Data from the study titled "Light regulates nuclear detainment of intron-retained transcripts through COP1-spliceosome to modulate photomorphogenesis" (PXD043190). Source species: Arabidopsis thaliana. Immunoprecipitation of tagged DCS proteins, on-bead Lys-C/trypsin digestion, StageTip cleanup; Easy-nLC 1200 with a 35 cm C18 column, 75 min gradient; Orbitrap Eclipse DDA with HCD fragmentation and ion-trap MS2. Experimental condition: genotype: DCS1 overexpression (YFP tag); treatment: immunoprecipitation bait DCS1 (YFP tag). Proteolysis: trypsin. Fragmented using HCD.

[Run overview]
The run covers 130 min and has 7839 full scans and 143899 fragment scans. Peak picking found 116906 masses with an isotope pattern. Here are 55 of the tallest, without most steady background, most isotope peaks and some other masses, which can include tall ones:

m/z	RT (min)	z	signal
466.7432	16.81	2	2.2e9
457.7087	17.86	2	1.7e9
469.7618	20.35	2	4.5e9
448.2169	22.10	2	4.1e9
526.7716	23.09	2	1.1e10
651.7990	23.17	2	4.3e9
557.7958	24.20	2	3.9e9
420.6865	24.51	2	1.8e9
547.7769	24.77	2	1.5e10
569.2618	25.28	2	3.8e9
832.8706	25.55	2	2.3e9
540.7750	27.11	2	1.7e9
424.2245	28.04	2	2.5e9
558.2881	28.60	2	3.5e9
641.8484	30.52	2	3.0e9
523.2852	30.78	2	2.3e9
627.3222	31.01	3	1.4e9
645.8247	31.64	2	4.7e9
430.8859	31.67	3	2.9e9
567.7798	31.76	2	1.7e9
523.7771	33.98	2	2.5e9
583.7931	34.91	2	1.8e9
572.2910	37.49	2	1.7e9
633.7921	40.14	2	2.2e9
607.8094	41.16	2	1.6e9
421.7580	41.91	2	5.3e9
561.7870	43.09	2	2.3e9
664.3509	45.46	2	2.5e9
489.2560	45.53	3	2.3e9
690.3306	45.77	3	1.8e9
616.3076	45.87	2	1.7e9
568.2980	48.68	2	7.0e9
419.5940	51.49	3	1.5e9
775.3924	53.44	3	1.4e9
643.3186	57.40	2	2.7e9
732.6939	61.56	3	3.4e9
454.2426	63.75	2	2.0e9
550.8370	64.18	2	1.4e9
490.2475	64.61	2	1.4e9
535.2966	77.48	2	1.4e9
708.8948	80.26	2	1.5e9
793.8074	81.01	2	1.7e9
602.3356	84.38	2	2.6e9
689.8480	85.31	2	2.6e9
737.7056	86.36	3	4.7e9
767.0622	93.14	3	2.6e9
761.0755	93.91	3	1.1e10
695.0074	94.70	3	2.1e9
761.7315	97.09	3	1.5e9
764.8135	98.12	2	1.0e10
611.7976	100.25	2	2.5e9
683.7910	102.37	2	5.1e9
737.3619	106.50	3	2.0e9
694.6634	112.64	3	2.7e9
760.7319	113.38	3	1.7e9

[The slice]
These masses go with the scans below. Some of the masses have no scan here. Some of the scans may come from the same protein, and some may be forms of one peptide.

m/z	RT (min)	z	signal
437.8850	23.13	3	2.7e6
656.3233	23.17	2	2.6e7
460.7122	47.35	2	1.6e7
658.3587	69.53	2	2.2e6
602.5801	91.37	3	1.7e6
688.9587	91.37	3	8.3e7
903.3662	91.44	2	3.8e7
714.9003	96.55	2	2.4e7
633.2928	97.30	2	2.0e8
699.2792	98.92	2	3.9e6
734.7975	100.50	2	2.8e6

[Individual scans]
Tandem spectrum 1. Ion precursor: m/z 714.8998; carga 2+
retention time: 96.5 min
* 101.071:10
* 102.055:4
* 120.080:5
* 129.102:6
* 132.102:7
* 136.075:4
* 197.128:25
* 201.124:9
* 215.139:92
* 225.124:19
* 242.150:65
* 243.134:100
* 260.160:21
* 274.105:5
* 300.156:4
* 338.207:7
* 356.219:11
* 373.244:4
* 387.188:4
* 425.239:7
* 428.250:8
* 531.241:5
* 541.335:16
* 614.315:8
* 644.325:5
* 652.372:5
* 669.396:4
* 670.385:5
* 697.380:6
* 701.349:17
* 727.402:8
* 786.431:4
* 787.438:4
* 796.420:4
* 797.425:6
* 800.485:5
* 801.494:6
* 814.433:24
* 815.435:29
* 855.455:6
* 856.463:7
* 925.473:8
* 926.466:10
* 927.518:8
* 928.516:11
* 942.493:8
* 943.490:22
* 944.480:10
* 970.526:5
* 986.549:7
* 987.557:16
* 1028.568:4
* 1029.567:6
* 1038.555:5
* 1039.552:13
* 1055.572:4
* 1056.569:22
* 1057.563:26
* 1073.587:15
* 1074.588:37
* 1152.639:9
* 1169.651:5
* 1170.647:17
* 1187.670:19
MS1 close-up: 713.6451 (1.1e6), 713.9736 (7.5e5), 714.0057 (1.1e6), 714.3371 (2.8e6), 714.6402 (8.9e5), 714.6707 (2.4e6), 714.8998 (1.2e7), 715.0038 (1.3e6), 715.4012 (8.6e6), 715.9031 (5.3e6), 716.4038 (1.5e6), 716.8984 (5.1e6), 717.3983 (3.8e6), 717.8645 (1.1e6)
Peak annotations: 101.071 [immonium Q]; 102.055 [a1]; 132.102 [y1]; 201.124 [int LS]; 215.139 [a2]; 225.124 [b2-H2O]; 242.150 [y2-H2O]; 243.134 [b2]; 260.160 [y2]; 274.105 [int SGE]; 300.156 [int EGL]; 338.207 [b3-H2O]; 356.219 [b3]; 373.244 [y3]; 387.188 [int EKE]; 425.239 [b4-H2O]; 428.250 [int KEGL]; 800.485 [y7]; 925.473 [b9-H2O]; 986.549 [y9]; 1028.568 [a10]; 1038.555 [b10-H2O]; 1055.572 [y10-H2O]; 1056.569 [b10]; 1073.587 [y10]; 1169.651 [b11]
Putative peptide: ELLSGEKEGLLQL, fairly confident, 90%; EILSGEKEGLLQL, doubtful, 10%
Protein: L-ascorbate peroxidase 1, cytosolic (APX1, Q05431) (or a close relative)

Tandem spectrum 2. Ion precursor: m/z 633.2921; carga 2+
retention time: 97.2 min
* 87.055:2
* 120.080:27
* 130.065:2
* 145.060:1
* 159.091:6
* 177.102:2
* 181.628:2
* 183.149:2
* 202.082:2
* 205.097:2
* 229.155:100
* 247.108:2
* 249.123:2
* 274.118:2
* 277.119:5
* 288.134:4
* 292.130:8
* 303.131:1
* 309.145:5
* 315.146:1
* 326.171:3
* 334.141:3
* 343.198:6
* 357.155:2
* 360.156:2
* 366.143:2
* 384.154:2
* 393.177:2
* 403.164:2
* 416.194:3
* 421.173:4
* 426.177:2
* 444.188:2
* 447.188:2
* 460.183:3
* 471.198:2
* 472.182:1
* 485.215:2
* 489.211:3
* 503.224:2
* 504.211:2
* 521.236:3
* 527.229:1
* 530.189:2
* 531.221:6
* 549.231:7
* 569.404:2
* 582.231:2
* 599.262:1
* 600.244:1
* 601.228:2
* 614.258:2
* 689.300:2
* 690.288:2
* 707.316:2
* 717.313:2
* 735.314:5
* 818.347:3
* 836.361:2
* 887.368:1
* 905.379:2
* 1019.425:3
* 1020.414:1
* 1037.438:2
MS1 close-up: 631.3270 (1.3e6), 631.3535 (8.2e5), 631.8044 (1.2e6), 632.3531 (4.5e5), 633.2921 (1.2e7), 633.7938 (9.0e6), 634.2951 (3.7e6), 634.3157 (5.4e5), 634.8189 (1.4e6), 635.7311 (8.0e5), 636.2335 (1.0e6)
Peak annotations: 87.055 [immonium N]; 120.080 [immonium F]; 145.060 [b2]; 159.091 [immonium W]; 177.102 [int GF-CO]; 202.082 [int SN]; 205.097 [int GF]; 229.155 [y2]; 249.123 [int FE-CO]; 274.118 [b3-H2O]; 277.119 [int FE]; 288.134 [int WT]; 292.130 [b3]; 303.131 [int TSN]; 315.146 [int GAW]; 326.171 [y3-NH3]; 334.141 [int GFE]; 343.198 [y3]; 393.177 [a4]; 403.164 [b4-H2O]; 416.194 [int GAWT]; 421.173 [b4]; 444.188 [int EGAW]; 460.183 [b5-H2O]; 489.211 [int WTSN]; 521.236 [a6]; 531.221 [b6-H2O]; 549.231 [b6]; 707.316 [a7]; 735.314 [b7]; 818.347 [b8-H2O]; 836.361 [b8]; 905.379 [b9-H2O]; 1019.425 [b10-H2O]; 1020.414 [b10-NH3]; 1037.438 [b10]
Putative peptide: SGFEGAWTSNPL, confident, 99%
Protein: L-ascorbate peroxidase 1, cytosolic (APX1, Q05431)

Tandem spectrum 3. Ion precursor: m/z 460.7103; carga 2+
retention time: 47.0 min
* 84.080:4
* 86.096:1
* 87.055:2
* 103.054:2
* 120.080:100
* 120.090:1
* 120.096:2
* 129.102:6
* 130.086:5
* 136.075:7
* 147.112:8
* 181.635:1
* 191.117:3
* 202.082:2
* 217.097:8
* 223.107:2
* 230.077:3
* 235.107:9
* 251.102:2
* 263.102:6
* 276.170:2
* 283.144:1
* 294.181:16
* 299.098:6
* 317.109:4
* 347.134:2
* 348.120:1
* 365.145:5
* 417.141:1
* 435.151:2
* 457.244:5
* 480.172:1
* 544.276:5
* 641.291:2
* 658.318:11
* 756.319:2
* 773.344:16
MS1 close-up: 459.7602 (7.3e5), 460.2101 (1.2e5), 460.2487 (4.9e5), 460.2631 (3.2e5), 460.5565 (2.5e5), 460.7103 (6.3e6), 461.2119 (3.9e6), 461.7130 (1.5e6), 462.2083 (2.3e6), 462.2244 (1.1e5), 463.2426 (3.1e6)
Peak annotations: 84.080 [immonium K-NH3]; 87.055 [immonium N]; 120.080 [immonium F]; 129.102 [y1-H2O]; 130.086 [y1-NH3]; 136.075 [immonium Y]; 147.112 [y1]; 202.082 [int NS]; 223.107 [int SY-CO]; 230.077 [int DN]; 235.107 [a2]; 251.102 [int SY]; 263.102 [b2]; 276.170 [y2-H2O]; 294.181 [y2]; 299.098 [int DNS-H2O]; 317.109 [int DNS]; 347.134 [int NSY-H2O]; 365.145 [int NSY]; 457.244 [y3]; 480.172 [int DNSY]; 544.276 [y4]; 641.291 [y5-NH3]; 658.318 [y5]; 756.319 [y6-NH3]; 773.344 [y6]
Putative peptide: FDNSYFK, confident, 99%
Protein: L-ascorbate peroxidase 1, cytosolic (APX1, Q05431) (or a close relative)

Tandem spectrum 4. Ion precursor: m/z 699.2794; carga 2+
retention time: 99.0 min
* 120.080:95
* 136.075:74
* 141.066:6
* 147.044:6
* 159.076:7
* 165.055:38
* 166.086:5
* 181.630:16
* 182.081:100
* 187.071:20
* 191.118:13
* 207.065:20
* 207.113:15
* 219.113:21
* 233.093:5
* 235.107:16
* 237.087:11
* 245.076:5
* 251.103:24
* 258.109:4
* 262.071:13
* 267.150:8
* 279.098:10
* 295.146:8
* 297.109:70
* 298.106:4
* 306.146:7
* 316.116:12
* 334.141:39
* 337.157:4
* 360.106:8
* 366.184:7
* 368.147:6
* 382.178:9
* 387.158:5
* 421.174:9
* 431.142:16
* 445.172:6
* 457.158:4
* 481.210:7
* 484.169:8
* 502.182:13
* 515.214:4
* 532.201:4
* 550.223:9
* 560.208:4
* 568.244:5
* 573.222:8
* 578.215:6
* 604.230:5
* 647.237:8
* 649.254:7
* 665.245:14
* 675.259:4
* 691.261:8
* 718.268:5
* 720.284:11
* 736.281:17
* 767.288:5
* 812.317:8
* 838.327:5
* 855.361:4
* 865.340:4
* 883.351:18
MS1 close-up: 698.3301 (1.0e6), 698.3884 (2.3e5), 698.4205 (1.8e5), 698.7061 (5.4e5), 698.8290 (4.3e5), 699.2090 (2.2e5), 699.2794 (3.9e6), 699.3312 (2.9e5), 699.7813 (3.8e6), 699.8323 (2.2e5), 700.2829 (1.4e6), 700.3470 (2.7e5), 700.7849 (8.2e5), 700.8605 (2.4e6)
Peak annotations: 120.080 [immonium F]; 136.075 [immonium Y]; 159.076 [int AD-CO]; 182.081 [y1]; 187.071 [int AD]; 191.118 [int AF-CO]; 207.113 [a2]; 219.113 [int AF]; 235.107 [b2]; 245.076 [int DE]; 258.109 [int AAD]; 267.150 [int FF-CO]; 279.098 [y2-H2O]; 295.146 [int FF]; 297.109 [y2]; 298.106 [int ADE-H2O]; 306.146 [b3]; 316.116 [int ADE]; 334.141 [int DAF]; 360.106 [int DED]; 366.184 [int AFF]; 368.147 [y3]; 421.174 [b4]; 431.142 [int ADED]; 481.210 [int DAFF]; 515.214 [y4]; 532.201 [b5-H2O]; 550.223 [b5]; 647.237 [b6-H2O]; 665.245 [b6]; 718.268 [b7-H2O]; 736.281 [b7]; 855.361 [a8]; 865.340 [b8-H2O]; 883.351 [b8]
Putative peptide: YAADEDAFFADY, confident, 99%
Protein: L-ascorbate peroxidase 1, cytosolic (APX1, Q05431)

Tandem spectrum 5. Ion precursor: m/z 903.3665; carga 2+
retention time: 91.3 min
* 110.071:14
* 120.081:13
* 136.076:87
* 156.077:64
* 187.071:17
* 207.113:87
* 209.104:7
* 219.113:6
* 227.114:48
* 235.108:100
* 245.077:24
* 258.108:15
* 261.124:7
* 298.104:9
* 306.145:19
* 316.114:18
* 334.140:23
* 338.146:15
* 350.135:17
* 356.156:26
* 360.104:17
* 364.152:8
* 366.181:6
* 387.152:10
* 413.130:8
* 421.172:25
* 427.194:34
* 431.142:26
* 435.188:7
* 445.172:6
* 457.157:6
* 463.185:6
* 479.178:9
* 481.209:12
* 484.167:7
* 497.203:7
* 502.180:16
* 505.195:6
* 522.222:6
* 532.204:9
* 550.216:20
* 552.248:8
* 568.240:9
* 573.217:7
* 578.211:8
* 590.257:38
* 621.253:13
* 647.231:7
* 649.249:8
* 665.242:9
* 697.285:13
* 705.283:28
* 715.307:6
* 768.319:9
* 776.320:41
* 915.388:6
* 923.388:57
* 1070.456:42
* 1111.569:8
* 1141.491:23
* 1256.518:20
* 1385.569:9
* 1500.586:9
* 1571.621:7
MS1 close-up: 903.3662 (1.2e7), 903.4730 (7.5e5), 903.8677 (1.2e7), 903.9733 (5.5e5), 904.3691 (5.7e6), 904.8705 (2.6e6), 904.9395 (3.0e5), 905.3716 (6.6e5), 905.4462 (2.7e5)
Compared with scan 4, the neutral mass is about 408.17 Da heavier. The peaks in common include that scan's b2, b3, b4, b5 and b6. Moved by the same mass: scan 4's y1 to 590.257 (y5 here), y2 to 705.283 (y6 here), y3 to 776.320 (y7 here), y4 to 923.388 (y8 here).
Peak annotations: 110.071 [immonium H]; 120.081 [immonium F]; 136.076 [immonium Y]; 156.077 [y1]; 187.071 [int AD]; 207.113 [a2]; 209.104 [y2-H2O]; 219.113 [int AF]; 227.114 [y2]; 235.108 [b2]; 245.077 [int DE]; 258.108 [int AAD]; 298.104 [int ADE-H2O]; 306.145 [b3]; 316.114 [int ADE]; 334.140 [int DAF]; 338.146 [y3-H2O]; 350.135 [int ADY]; 356.156 [y3]; 360.104 [int DED]; 364.152 [int YAE]; 366.181 [int AFF]; 387.152 [int AADE]; 421.172 [b4]; 427.194 [y4]; 431.142 [int ADED]; 435.188 [int YAEA]; 463.185 [int EDAF]; 479.178 [int DYAE]; 481.209 [int DAFF]; 497.203 [int FADY]; 522.222 [a5]; 532.204 [b5-H2O]; 550.216 [b5]; 590.257 [y5]; 647.231 [b6-H2O]; 665.242 [b6]; 705.283 [y6]; 776.320 [y7]; 923.388 [y8]; 1070.456 [y9]; 1141.491 [y10]; 1256.518 [y11]; 1385.569 [y12]; 1500.586 [y13]; 1571.621 [y14]
Putative peptide: YAADEDAFFADYAEAH, confident, 99%
Protein: L-ascorbate peroxidase 1, cytosolic (APX1, Q05431)

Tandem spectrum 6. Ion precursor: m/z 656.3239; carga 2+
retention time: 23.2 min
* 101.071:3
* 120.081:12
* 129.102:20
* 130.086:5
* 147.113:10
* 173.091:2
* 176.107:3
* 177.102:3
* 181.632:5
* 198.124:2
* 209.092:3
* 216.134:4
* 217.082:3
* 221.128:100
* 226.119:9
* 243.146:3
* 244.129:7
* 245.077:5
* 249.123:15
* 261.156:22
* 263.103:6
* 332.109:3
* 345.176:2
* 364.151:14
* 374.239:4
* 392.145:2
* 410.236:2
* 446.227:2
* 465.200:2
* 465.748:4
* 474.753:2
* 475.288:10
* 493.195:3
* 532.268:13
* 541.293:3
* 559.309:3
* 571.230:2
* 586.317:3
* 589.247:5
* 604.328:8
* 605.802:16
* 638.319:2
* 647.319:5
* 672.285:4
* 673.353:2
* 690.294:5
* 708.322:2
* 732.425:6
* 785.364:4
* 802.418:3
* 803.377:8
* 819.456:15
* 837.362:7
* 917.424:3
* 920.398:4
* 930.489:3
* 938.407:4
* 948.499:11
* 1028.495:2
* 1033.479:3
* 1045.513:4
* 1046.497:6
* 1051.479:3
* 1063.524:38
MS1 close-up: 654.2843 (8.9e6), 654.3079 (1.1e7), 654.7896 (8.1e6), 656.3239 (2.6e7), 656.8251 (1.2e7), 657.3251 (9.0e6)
Peak annotations: 120.081 [immonium F]; 129.102 [y1-H2O]; 130.086 [y1-NH3]; 147.113 [y1]; 198.124 [int SK-H2O]; 216.134 [int SK]; 217.082 [int ES]; 221.128 [a2]; 243.146 [y2-H2O]; 244.129 [y2-NH3]; 245.077 [int DE]; 249.123 [b2]; 261.156 [y2]; 263.103 [int FD]; 332.109 [int DES]; 345.176 [int ESK]; 364.151 [b3]; 374.239 [y3]; 392.145 [int FDE]; 410.236 [y7^2+]; 446.227 [int SKET]; 465.200 [a4]; 465.748 [y8-H2O^2+]; 474.753 [y8^2+]; 475.288 [y4]; 493.195 [b4]; 532.268 [y9^2+]; 586.317 [y5-H2O]; 604.328 [y5]; 605.802 [y10^2+]; 647.319 [p-H2O^2+]; 708.322 [b6]; 732.425 [y6]; 819.456 [y7]; 837.362 [b7]; 920.398 [b8-H2O]; 930.489 [y8-H2O]; 938.407 [b8]; 948.499 [y8]; 1033.479 [b9-H2O]; 1045.513 [y9-H2O]; 1046.497 [y9-NH3]; 1063.524 [y9]
Putative peptide: TFDESKETINK, confident, 99%
Protein: Plasma membrane-associated cation-binding protein 1 (PCAP1, Q96262)

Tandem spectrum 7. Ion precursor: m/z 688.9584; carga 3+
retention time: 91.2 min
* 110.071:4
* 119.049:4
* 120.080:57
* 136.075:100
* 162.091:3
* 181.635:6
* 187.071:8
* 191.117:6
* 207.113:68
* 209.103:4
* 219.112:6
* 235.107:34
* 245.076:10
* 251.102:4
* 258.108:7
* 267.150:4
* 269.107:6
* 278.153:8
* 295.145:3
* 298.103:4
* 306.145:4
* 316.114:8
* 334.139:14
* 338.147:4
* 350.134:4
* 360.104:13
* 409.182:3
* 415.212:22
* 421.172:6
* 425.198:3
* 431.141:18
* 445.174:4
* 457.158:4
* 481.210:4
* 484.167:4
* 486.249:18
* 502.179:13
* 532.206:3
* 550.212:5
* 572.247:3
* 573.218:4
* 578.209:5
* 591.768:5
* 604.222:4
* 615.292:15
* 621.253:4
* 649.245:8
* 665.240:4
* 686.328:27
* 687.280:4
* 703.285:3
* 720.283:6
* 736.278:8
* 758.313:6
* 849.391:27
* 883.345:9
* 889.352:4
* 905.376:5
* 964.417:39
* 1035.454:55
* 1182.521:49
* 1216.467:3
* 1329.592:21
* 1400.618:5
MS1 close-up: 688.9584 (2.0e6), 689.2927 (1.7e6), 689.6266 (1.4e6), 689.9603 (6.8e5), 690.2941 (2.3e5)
Against scan 5, the neutral mass is about 259.13 Da heavier. Recurring here: that scan's b2, b3, b4, b5 and b6. Moved by the same mass: that scan's y1 to 415.212 (y3 here), y2 to 486.249 (y4 here), y3 to 615.292 (y5 here), y4 to 686.328 (y6 here), y5 to 849.391 (y7 here).
Peak annotations: 110.071 [immonium H]; 120.080 [immonium F]; 136.075 [immonium Y]; 187.071 [int AD]; 191.117 [int AF-CO]; 207.113 [a2]; 209.103 [int AH]; 219.112 [int AF]; 235.107 [b2]; 245.076 [int DE]; 258.108 [int AAD]; 267.150 [int FF-CO]; 269.107 [int HM]; 278.153 [y2]; 295.145 [int FF]; 298.103 [int ADE-H2O]; 306.145 [b3]; 316.114 [int ADE]; 334.139 [int DAF]; 338.147 [int EAH]; 350.134 [int ADY]; 360.104 [int DED]; 409.182 [int AEAH]; 415.212 [y3]; 421.172 [b4]; 425.198 [y7^2+]; 431.141 [int ADED]; 481.210 [int DAFF]; 486.249 [y4]; 532.206 [b5-H2O]; 550.212 [b5]; 591.768 [y10^2+]; 615.292 [y5]; 665.240 [b6]; 686.328 [y6]; 736.278 [b7]; 849.391 [y7]; 883.345 [b8]; 964.417 [y8]; 1035.454 [y9]; 1182.521 [y10]; 1216.467 [b11]; 1329.592 [y11]; 1400.618 [y12]
Putative peptide: YAADEDAFFADYAEAHMK, confident, 99%
Protein: L-ascorbate peroxidase 1, cytosolic (APX1, Q05431)

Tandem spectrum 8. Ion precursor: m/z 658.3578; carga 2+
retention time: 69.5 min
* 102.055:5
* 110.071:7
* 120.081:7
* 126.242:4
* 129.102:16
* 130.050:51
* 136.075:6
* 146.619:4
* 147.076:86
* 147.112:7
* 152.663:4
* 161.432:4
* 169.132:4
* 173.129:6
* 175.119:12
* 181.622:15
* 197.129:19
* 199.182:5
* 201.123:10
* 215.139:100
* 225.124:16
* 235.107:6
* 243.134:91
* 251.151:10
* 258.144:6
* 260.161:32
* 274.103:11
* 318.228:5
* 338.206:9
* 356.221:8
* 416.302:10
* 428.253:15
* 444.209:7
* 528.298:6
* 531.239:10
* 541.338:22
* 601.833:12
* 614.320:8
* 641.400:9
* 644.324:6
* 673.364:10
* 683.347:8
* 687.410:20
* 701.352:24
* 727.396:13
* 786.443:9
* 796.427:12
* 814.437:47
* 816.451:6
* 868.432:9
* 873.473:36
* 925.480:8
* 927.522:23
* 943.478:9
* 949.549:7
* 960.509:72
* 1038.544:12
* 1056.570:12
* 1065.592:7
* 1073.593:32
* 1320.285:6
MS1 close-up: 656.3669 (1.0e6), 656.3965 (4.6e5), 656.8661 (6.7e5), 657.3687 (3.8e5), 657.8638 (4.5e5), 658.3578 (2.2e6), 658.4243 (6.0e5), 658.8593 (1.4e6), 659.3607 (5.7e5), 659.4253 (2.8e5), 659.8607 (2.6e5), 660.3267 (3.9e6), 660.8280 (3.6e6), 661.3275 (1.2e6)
Relative to scan 1, the neutral mass is about 113.08 Da lighter. Shared peaks include that scan's b2, b3 and b10. Shifted by that mass: scan 1's y2 to 147.076 (y1 here), y3 to 260.161 (y2 here), y7 to 687.410 (y6 here), y9 to 873.473 (y8 here), y10 to 960.509 (y9 here).
Peak annotations: 102.055 [a1]; 130.050 [y1-NH3]; 147.076 [y1]; 173.129 [int LS-CO]; 201.123 [int LS]; 215.139 [a2]; 225.124 [b2-H2O]; 243.134 [b2]; 258.144 [int EK]; 260.161 [y2]; 274.103 [int SGE]; 338.206 [b3-H2O]; 356.221 [b3]; 428.253 [int KEGL]; 444.209 [int GEKE]; 528.298 [y10-H2O^2+]; 687.410 [y6]; 816.451 [y7]; 868.432 [b8-H2O]; 873.473 [y8]; 925.480 [b9-H2O]; 943.478 [b9]; 960.509 [y9]; 1038.544 [b10-H2O]; 1056.570 [b10]; 1073.593 [y10]
Putative peptide: ELLSGEKEGLLQ, fairly confident, 90%; EILSGEKEGLLQ, doubtful, 10%
Protein: L-ascorbate peroxidase 1, cytosolic (APX1, Q05431) (or a close relative)

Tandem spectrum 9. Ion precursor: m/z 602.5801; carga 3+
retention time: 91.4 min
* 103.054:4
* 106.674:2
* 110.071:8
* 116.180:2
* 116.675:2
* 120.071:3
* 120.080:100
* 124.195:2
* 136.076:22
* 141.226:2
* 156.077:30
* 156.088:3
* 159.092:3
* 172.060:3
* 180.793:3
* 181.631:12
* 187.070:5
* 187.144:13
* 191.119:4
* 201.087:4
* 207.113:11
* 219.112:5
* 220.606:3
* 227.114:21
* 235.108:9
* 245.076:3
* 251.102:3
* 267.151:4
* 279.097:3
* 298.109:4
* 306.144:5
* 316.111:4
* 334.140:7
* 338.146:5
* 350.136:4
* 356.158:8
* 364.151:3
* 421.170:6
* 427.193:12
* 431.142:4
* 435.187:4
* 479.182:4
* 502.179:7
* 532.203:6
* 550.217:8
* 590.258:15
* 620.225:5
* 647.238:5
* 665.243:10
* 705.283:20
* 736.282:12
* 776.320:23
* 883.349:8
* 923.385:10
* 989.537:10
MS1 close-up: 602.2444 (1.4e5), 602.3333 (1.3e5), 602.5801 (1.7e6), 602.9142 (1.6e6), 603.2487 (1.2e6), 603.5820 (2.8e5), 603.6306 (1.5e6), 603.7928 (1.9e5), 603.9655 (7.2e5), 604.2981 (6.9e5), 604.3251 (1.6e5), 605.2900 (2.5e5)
The same neutral mass as scan 5, at another charge and at about the same time. Recurring here: scan 5's y1, y2, y3, y4, y5, y6, y7 and y8.
Peak annotations: 110.071 [immonium H]; 120.080 [immonium F]; 136.076 [immonium Y]; 156.077 [y1]; 187.070 [int AD]; 191.119 [int AF-CO]; 201.087 [int AE]; 207.113 [a2]; 219.112 [int AF]; 227.114 [y2]; 235.108 [b2]; 245.076 [int DE]; 251.102 [int DY-CO]; 279.097 [int DY]; 306.144 [b3]; 316.111 [int ADE]; 334.140 [int DAF]; 338.146 [y3-H2O]; 350.136 [int ADY]; 356.158 [y3]; 364.151 [int YAE]; 421.170 [b4]; 427.193 [y4]; 431.142 [int ADED]; 435.187 [int YAEA]; 532.203 [b5-H2O]; 550.217 [b5]; 590.258 [y5]; 647.238 [b6-H2O]; 665.243 [b6]; 705.283 [y6]; 736.282 [b7]; 776.320 [y7]; 883.349 [b8]; 923.385 [y8]
Putative peptide: YAADEDAFFADYAEAH, confident, 99%
Protein: L-ascorbate peroxidase 1, cytosolic (APX1, Q05431)

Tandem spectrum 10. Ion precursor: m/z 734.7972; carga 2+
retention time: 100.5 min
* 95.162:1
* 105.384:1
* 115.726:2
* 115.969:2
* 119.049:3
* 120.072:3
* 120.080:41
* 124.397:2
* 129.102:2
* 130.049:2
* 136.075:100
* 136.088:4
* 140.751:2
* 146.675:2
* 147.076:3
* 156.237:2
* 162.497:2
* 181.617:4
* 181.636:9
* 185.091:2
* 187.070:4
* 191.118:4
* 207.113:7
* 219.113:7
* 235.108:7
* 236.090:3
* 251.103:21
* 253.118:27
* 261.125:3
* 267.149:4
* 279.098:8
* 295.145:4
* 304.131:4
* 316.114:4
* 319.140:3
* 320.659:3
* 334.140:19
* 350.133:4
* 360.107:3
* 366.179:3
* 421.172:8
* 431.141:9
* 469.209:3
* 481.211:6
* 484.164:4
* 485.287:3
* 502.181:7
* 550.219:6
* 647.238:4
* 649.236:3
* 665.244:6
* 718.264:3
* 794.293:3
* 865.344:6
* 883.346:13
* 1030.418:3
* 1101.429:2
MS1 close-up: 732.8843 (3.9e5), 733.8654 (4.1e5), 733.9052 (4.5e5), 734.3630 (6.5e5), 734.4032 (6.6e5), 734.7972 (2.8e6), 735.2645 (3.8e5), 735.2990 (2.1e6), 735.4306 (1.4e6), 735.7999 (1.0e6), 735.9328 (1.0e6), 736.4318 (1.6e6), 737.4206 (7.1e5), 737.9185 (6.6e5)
Against scan 4, this peptide measures about 71.04 Da heavier. Shared peaks include that scan's b2, b4, b5, b6 and b8. Shifted by that mass: scan 4's y1 to 253.118 (y2 here).
Peak annotations: 120.080 [immonium F]; 136.075 [immonium Y]; 187.070 [int AD]; 191.118 [int AF-CO]; 207.113 [a2]; 219.113 [int AF]; 235.108 [b2]; 251.103 [int DY-CO]; 253.118 [y2]; 267.149 [int FF-CO]; 279.098 [int DY]; 295.145 [int FF]; 316.114 [int ADE]; 334.140 [int DAF]; 350.133 [y3-H2O]; 366.179 [int AFF]; 421.172 [b4]; 431.141 [int ADED]; 481.211 [int DAFF]; 550.219 [b5]; 665.244 [b6]; 718.264 [b7-H2O]; 865.344 [b8-H2O]; 883.346 [b8]; 1030.418 [b9]
Putative peptide: YAADEDAFFADYA, confident, 99%
Protein: L-ascorbate peroxidase 1, cytosolic (APX1, Q05431)

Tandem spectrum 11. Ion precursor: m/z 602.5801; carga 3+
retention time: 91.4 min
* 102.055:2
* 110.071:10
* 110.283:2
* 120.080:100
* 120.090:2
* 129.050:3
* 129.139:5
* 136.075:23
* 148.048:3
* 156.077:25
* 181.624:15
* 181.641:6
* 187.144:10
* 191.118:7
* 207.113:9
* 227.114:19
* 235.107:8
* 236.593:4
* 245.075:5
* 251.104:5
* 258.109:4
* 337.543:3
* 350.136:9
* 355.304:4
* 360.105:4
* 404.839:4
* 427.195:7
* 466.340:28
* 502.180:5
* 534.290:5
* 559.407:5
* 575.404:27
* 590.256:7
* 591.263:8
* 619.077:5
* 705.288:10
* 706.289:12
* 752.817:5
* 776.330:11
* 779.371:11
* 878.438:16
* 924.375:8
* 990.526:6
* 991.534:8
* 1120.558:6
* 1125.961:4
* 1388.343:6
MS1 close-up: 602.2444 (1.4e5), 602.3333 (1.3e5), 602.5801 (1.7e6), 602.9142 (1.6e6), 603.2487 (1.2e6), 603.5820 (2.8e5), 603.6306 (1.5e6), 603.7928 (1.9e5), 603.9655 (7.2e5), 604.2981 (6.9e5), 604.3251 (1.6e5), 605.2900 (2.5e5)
Same precursor as scan 9 and at about the same time. Shared peaks include that scan's b2, y1, y2, y4, y5, y6 and y7.
Peak annotations: 102.055 [immonium E]; 110.071 [immonium H]; 120.080 [immonium F]; 136.075 [immonium Y]; 156.077 [y1]; 207.113 [a2]; 227.114 [y2]; 235.107 [b2]; 245.075 [int DE]; 258.109 [int AAD]; 350.136 [int ADY]; 360.105 [int DED]; 427.195 [y4]; 590.256 [y5]; 705.288 [y6]; 776.330 [y7]
Putative peptide: YAADEDAFFADYAEAH, fairly confident, 90%
Protein: L-ascorbate peroxidase 1, cytosolic (APX1, Q05431)

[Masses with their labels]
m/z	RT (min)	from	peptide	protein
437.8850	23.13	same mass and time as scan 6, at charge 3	TFDESKETINK	PCAP1
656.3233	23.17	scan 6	TFDESKETINK	PCAP1
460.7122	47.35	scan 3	FDNSYFK	APX1 (or a close relative)
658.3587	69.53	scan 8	ELLSGEKEGLLQ	APX1 (or a close relative)
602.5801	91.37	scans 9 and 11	YAADEDAFFADYAEAH	APX1
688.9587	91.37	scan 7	YAADEDAFFADYAEAHMK	APX1
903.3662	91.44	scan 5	YAADEDAFFADYAEAH	APX1
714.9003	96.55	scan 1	ELLSGEKEGLLQL	APX1 (or a close relative)
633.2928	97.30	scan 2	SGFEGAWTSNPL	APX1
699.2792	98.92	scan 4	YAADEDAFFADY	APX1
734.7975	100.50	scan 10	YAADEDAFFADYA	APX1

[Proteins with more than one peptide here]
- Scans 1, 2, 3, 4, 5, 7, 8, 9, 10 and 11: 8 peptides of L-ascorbate peroxidase 1, cytosolic (APX1, Q05431). These scans cover residues 173-184, 186-205 and 224-241 of its 250 residues. 3 of the peptides could also come from a close relative.